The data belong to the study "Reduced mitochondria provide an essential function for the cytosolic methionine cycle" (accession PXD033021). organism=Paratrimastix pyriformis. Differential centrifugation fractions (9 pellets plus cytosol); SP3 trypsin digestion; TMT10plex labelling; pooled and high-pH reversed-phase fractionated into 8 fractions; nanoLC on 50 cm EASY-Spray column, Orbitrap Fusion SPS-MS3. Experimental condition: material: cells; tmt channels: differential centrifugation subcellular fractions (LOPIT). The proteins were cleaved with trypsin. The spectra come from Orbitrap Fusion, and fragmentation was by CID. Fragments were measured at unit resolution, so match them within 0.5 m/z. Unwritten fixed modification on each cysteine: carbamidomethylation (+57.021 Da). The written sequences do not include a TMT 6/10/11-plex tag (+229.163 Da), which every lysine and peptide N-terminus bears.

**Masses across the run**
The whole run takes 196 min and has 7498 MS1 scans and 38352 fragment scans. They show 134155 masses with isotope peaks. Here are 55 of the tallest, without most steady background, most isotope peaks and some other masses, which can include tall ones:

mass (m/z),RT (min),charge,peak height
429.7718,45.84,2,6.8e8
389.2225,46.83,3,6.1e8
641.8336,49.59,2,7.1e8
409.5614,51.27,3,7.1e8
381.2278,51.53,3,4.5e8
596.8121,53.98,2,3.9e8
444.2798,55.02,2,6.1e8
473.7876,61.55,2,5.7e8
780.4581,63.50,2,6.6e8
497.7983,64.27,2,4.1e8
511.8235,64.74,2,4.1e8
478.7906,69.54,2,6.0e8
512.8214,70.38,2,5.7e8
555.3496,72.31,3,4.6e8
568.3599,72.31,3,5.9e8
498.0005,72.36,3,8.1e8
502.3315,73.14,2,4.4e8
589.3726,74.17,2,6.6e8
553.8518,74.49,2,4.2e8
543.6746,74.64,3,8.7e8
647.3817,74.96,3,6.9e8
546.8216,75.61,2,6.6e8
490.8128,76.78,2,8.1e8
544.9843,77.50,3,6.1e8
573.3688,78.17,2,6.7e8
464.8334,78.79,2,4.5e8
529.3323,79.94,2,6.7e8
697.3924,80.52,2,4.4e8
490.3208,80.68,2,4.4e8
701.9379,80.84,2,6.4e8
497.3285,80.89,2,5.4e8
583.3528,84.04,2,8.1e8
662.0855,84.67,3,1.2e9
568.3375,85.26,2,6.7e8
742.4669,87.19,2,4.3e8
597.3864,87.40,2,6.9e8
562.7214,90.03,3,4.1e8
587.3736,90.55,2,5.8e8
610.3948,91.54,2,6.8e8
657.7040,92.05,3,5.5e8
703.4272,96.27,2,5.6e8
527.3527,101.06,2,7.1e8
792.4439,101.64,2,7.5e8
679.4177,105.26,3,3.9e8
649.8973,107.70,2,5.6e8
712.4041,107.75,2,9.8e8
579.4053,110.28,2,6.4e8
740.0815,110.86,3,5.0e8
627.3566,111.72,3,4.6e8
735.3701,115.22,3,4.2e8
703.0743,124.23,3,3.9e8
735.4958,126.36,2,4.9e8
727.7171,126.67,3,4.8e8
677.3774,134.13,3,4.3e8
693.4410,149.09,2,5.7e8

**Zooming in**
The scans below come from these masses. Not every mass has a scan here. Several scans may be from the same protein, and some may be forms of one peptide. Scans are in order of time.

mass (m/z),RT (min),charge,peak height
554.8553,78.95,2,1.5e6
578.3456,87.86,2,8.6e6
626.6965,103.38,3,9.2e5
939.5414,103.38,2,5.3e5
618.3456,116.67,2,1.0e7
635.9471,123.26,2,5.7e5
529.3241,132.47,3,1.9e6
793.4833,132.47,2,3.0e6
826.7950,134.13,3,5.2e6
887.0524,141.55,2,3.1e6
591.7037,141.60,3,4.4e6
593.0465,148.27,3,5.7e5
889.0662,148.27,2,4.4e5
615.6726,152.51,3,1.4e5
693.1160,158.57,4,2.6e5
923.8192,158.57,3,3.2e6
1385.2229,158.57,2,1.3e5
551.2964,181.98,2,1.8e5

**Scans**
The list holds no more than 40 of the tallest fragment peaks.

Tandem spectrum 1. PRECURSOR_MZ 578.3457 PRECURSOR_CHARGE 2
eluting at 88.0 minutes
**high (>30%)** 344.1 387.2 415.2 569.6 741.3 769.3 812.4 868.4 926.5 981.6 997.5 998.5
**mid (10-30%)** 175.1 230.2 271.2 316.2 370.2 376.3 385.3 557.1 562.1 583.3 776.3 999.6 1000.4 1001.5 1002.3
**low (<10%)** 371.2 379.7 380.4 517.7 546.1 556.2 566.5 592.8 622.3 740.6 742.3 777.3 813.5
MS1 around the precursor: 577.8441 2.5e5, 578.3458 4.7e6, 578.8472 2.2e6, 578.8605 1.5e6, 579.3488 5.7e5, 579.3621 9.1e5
Top candidate: NAPAWVLR
Estimated probability: 0.85
Close rivals: none in contention
Source protein: Serine/threonine-protein kinase 4 (PAPYR_4409, A0ABQ8UKB5)
Interpreted peaks: 175.1 is y_1+, 271.2 is y_2-NH3+, 316.2 is a_1+, 344.1 is b_1+, 370.2 is y_3-NH3+, 387.2 is a_2+ or y_3+, 415.2 is b_2+, 556.2 is y_4-NH3+, 569.6 is precursor-H2O++, 583.3 is b_4+, 741.3 is y_6+, 742.3 is y_6+ 13C, 769.3 is b_5+, 812.4 is y_7+, 813.5 is y_7+ 13C, 868.4 is b_6+, 981.6 is b_7+

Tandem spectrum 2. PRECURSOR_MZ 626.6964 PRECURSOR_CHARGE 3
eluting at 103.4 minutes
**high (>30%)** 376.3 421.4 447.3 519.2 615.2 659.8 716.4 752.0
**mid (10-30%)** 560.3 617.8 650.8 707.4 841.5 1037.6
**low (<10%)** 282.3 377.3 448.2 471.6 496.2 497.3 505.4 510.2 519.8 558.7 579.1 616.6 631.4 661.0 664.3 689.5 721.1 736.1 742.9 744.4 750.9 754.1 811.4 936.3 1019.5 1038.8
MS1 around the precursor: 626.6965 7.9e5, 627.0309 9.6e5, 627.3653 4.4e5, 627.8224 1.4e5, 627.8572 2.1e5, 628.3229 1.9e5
Top candidate: DVGYGSQTPIALAK
Estimated probability: 0.99
Close rivals: none in contention
Source protein: Serine/threonine-protein kinase 4 (PAPYR_4409, A0ABQ8UKB5)
Interpreted peaks: 376.3 is y_1+, 377.3 is y_1+ 13C, 421.4 is y_6++, 447.3 is y_2+, 448.2 is y_2+ 13C, 510.2 is b_8-H2O++, 519.2 is b_8++, 558.7 is b_9-H2O++, 560.3 is y_3+, 615.2 is b_10-H2O++, 631.4 is y_4+, 650.8 is b_11-H2O++, 659.8 is b_11++, 664.3 is b_4+, 689.5 is y_11++, 707.4 is b_12-H2O++, 716.4 is b_12++, 742.9 is b_13-H2O++, 744.4 is y_5+, 752.0 is b_13++, 841.5 is y_6+, 936.3 is b_7+, 1019.5 is b_8-H2O+, 1037.6 is b_8+

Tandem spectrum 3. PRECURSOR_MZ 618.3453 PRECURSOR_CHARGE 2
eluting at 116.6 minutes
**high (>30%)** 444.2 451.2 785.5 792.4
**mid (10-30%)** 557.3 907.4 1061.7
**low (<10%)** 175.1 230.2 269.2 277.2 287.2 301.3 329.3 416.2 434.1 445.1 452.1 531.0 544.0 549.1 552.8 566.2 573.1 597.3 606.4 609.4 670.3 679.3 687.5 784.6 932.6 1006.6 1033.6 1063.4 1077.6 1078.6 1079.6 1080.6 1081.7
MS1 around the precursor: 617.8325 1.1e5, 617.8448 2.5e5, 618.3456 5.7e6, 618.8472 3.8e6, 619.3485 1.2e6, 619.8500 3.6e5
Top candidate: VDLIDFER
Estimated probability: 0.99
Close rivals: none in contention
Source protein: Non-specific serine/threonine protein kinase (PAPYR_6851, A0ABQ8UK00)
Interpreted peaks: 175.1 is y_1+, 301.3 is a_1+, 329.3 is b_1+, 416.2 is a_2+, 444.2 is b_2+, 445.1 is b_2+ 13C, 451.2 is y_3+, 452.1 is y_3+ 13C, 549.1 is y_4-NH3+, 557.3 is b_3+, 566.2 is y_4+, 609.4 is precursor-H2O++, 670.3 is b_4+, 679.3 is y_5+, 785.5 is b_5+, 792.4 is y_6+, 907.4 is y_7+, 932.6 is b_6+, 1061.7 is b_7+

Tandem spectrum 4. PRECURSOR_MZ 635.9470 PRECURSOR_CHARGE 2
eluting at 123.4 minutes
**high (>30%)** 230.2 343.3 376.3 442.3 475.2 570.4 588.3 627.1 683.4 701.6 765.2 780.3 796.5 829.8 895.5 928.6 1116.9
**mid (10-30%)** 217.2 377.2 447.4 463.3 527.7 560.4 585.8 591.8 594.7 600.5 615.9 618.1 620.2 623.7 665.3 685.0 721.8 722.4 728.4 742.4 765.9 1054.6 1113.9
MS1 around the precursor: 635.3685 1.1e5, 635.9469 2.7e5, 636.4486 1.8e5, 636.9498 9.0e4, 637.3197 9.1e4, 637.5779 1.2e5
Top candidate: INLLIVK
Estimated probability: 0.98
Close rivals: none in contention
Source protein: Serine/threonine-protein kinase 4 (PAPYR_4409, A0ABQ8UKB5)
Interpreted peaks: 343.3 is b_1+, 376.3 is y_1+, 377.2 is y_1+ 13C, 475.2 is y_2+, 570.4 is b_3+, 588.3 is y_3+, 627.1 is precursor-H2O++, 665.3 is b_4-H2O+, 683.4 is b_4+, 701.6 is y_4+, 796.5 is b_5+, 895.5 is b_6+, 928.6 is y_6+

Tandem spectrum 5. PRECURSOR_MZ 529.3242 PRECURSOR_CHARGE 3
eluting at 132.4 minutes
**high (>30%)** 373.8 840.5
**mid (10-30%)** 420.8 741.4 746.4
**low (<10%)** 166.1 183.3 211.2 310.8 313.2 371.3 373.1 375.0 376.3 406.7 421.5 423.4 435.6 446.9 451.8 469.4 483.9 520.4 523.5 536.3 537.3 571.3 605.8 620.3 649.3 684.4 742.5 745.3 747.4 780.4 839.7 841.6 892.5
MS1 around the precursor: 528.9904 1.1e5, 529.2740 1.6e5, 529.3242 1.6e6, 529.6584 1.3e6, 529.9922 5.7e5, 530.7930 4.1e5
Top candidate: MPLLGVPLCK
Estimated probability: 0.99
Close rivals: none in contention
Source protein: Non-specific serine/threonine protein kinase (PAPYR_6851, A0ABQ8UK00)
Interpreted peaks: 371.3 is b_5++, 373.8 is y_4++, 376.3 is y_1+, 420.8 is b_6++, 469.4 is b_7++, 536.3 is y_2+, 537.3 is y_2+ 13C, 571.3 is b_3+, 605.8 is b_9++, 649.3 is y_3+, 684.4 is b_4+, 741.4 is b_5+, 742.5 is b_5+ 13C, 746.4 is y_4+, 747.4 is y_4+ 13C, 840.5 is b_6+, 841.6 is b_6+ 13C

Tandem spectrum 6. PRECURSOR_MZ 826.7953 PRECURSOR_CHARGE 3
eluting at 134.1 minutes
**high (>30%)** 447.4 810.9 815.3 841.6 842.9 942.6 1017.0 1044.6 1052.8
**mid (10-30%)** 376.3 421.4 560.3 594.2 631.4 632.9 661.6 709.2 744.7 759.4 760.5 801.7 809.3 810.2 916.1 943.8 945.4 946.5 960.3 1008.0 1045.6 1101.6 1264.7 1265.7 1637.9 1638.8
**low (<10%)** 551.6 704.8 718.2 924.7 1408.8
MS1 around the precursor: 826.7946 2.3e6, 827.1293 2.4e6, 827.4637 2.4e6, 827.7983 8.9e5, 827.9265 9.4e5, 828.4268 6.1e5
Compared with scan 2, this peptide measures about 600.30 Da heavier. Recurring here: scan 2's y_1+, y_2+, y_3+, y_4+, y_6+ and y_6++. Moved by the same mass, divided by the ion's charge: that scan's b_4+ to 1264.7 (b_10+ here), b_8+ to 1637.9 (b_14+ here), b_11++ to 960.3 (b_17++ here), b_12++ to 1017.0 (b_18++ here).
Top candidate: EGMLVADVGYGSQTPIALAK
Estimated probability: 0.99
Close rivals: none in contention
Source protein: Serine/threonine-protein kinase 4 (PAPYR_4409, A0ABQ8UKB5)
Interpreted peaks: 376.3 is y_1+, 421.4 is y_6++, 447.4 is y_2+, 560.3 is y_3+, 631.4 is y_4+, 632.9 is b_10++, 661.6 is b_11++, 704.8 is b_12++, 709.2 is y_12-H2O++, 718.2 is y_12++, 759.4 is b_5+, 760.5 is b_5+ 13C, 841.6 is y_6+, 924.7 is b_16++, 942.6 is y_7+, 943.8 is y_7+ 13C, 945.4 is b_7+, 946.5 is b_7+ 13C, 960.3 is b_17++, 1017.0 is b_18++, 1044.6 is b_8+, 1045.6 is b_8+ 13C, 1101.6 is b_9+, 1264.7 is b_10+, 1265.7 is b_10+ 13C, 1408.8 is b_12+, 1637.9 is b_14+, 1638.8 is b_14+ 13C

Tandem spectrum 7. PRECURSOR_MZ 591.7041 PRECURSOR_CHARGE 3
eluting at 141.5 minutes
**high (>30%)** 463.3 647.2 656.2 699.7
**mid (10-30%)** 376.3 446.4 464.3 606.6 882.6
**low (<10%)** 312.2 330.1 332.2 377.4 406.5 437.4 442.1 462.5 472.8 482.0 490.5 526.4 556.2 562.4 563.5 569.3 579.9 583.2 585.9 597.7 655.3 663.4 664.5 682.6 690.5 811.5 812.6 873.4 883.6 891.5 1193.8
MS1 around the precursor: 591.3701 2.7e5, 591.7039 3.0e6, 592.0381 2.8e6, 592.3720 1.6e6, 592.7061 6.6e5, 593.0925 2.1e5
Top candidate: LLLIEAPMTVSK
Estimated probability: 0.99
Close rivals: none in contention
Source protein: Serine/threonine-protein kinase 4 (PAPYR_4409, A0ABQ8UKB5)
Interpreted peaks: 376.3 is y_1+, 377.4 is y_1+ 13C, 437.4 is y_6-H2O++, 442.1 is b_6++, 446.4 is y_6++, 463.3 is y_2+, 464.3 is y_2+ 13C, 490.5 is b_7++, 562.4 is y_3+, 563.5 is y_3+ 13C, 569.3 is b_3+, 585.9 is precursor-H2O+++, 606.6 is b_9++, 647.2 is b_10-H2O++, 656.2 is b_10++, 663.4 is y_4+, 682.6 is b_4+, 699.7 is b_11++, 811.5 is b_5+, 812.6 is b_5+ 13C, 882.6 is b_6+, 883.6 is b_6+ 13C, 891.5 is y_6+

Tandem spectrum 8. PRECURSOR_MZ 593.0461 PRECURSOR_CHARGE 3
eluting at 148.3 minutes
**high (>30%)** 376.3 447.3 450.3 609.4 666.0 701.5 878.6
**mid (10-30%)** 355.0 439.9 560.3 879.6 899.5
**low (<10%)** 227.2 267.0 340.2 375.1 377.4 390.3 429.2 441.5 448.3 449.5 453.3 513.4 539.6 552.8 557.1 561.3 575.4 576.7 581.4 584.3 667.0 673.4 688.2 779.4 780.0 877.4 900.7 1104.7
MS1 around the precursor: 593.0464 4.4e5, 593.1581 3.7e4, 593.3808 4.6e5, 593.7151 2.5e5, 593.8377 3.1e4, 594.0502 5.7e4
Top candidate: LPPELVPEILAK
Estimated probability: 0.99
Close rivals: none in contention
Source protein: Vint domain-containing protein (PAPYR_4023, A0ABQ8UNB4)
Interpreted peaks: 376.3 is y_1+, 377.4 is y_1+ 13C, 390.3 is b_5++, 429.2 is y_2-H2O+, 439.9 is b_6++, 447.3 is y_2+, 448.3 is y_2+ 13C, 450.3 is y_6++, 552.8 is b_8++, 560.3 is y_3+, 561.3 is y_3+ 13C, 609.4 is b_9++, 666.0 is b_10++, 673.4 is y_4+, 701.5 is b_11++, 779.4 is b_5+, 878.6 is b_6+, 879.6 is b_6+ 13C, 899.5 is y_6+, 1104.7 is b_8+

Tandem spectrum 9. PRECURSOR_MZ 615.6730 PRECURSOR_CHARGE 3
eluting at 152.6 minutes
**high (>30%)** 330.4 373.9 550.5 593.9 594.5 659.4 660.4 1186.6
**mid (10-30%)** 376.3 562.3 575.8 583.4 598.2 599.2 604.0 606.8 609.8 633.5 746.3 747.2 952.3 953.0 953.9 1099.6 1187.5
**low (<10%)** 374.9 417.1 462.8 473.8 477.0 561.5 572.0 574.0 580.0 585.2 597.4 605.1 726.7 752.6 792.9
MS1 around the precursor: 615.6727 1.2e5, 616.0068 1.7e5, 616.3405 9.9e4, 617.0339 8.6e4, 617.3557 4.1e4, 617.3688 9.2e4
Top candidate: IM(+15.99)DFSLFSPWK
Estimated probability: 0.99
Close rivals: none in contention
Source protein: Serine/threonine-protein kinase 4 (PAPYR_4409, A0ABQ8UKB5)
Interpreted peaks: 330.4 is y_3++, 373.9 is y_4++, 376.3 is y_1+, 477.0 is b_6++, 550.5 is b_7++, 562.3 is y_2+, 593.9 is b_8++, 609.8 is precursor-H2O+++, 633.5 is b_9-H2O++, 659.4 is y_3+, 660.4 is y_3+ 13C, 746.3 is y_4+, 952.3 is b_6+, 1099.6 is b_7+, 1186.6 is b_8+, 1187.5 is b_8+ 13C

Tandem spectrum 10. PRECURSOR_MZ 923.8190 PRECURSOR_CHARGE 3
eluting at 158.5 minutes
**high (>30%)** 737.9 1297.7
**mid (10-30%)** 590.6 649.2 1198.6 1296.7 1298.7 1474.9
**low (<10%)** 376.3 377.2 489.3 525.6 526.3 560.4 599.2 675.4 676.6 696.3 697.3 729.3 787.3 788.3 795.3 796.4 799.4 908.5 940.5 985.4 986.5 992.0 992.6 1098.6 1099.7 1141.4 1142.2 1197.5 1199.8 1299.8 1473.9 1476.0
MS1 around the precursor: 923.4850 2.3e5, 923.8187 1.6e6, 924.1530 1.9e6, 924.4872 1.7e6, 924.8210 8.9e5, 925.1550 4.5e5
Top candidate: FDGFVDGTEVPPAEQYIDALK
Estimated probability: 0.99
Close rivals: none in contention
Source protein: WASH complex subunit 4 (PAPYR_618, A0ABQ8UUT7)
Interpreted peaks: 376.3 is y_1+, 377.2 is b_1+, 489.3 is y_2+, 560.4 is y_3+, 649.2 is b_10++, 675.4 is y_4+, 696.3 is b_4+, 697.3 is b_11++, 737.9 is y_11++, 795.3 is b_5+, 796.4 is b_5+ 13C, 992.0 is b_16++, 1296.7 is b_10+, 1473.9 is y_11+

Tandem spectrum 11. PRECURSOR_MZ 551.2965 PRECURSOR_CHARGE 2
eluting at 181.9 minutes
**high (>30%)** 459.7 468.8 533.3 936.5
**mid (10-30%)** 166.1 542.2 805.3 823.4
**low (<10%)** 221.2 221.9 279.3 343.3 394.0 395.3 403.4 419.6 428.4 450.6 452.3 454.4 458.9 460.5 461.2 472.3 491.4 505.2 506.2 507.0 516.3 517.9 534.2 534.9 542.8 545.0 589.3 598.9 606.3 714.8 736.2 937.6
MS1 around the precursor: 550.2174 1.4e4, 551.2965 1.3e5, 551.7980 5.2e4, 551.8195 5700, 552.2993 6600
Top candidate: IMDFSLF
Estimated probability: 0.98
Close rivals: none in contention
Source protein: Serine/threonine-protein kinase 4 (PAPYR_4409, A0ABQ8UKB5)
Interpreted peaks: 166.1 is y_1+, 279.3 is y_2+, 343.3 is b_1+, 542.2 is precursor-H2O++, 589.3 is b_3+, 805.3 is b_5-H2O+, 823.4 is b_5+, 936.5 is b_6+, 937.6 is b_6+ 13C

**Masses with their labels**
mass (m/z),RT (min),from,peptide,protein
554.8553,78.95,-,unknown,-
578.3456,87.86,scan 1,NAPAWVLR,Serine/threonine-protein kinase 4 (A0ABQ8UKB5)
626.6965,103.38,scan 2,DVGYGSQTPIALAK,Serine/threonine-protein kinase 4 (A0ABQ8UKB5)
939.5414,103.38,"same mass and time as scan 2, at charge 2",DVGYGSQTPIALAK,Serine/threonine-protein kinase 4 (A0ABQ8UKB5)
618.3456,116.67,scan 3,VDLIDFER,Non-specific serine/threonine protein kinase (A0ABQ8UK00)
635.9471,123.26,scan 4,INLLIVK,Serine/threonine-protein kinase 4 (A0ABQ8UKB5)
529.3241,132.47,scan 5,MPLLGVPLCK,Non-specific serine/threonine protein kinase (A0ABQ8UK00)
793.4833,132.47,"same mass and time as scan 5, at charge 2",MPLLGVPLCK,Non-specific serine/threonine protein kinase (A0ABQ8UK00)
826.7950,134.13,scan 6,EGMLVADVGYGSQTPIALAK,Serine/threonine-protein kinase 4 (A0ABQ8UKB5)
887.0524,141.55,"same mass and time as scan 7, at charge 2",LLLIEAPMTVSK,Serine/threonine-protein kinase 4 (A0ABQ8UKB5)
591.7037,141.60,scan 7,LLLIEAPMTVSK,Serine/threonine-protein kinase 4 (A0ABQ8UKB5)
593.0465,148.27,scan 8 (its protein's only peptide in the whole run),LPPELVPEILAK,Vint domain-containing protein (A0ABQ8UNB4) (rests on one peptide)
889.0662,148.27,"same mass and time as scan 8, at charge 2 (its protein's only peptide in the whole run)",LPPELVPEILAK,Vint domain-containing protein (A0ABQ8UNB4) (rests on one peptide)
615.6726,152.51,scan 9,IM(+15.99)DFSLFSPWK,Serine/threonine-protein kinase 4 (A0ABQ8UKB5)
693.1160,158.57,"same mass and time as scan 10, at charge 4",FDGFVDGTEVPPAEQYIDALK,WASH complex subunit 4 (A0ABQ8UUT7)
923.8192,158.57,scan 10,FDGFVDGTEVPPAEQYIDALK,WASH complex subunit 4 (A0ABQ8UUT7)
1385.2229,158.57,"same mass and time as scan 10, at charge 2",FDGFVDGTEVPPAEQYIDALK,WASH complex subunit 4 (A0ABQ8UUT7)
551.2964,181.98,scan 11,IMDFSLF,Serine/threonine-protein kinase 4 (A0ABQ8UKB5)

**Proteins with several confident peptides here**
- Scans 1, 2, 4, 6, 7, 9 and 11: 7 peptides of Serine/threonine-protein kinase 4 (PAPYR_4409, A0ABQ8UKB5). These scans cover residues 635-641, 2375-2393, 2402-2421 and 2499-2510 of its 2547 residues.
- Scans 3 and 5: 2 peptides of Non-specific serine/threonine protein kinase (PAPYR_6851, A0ABQ8UK00). These scans cover residues 422-431 and 485-492 of its 569 residues.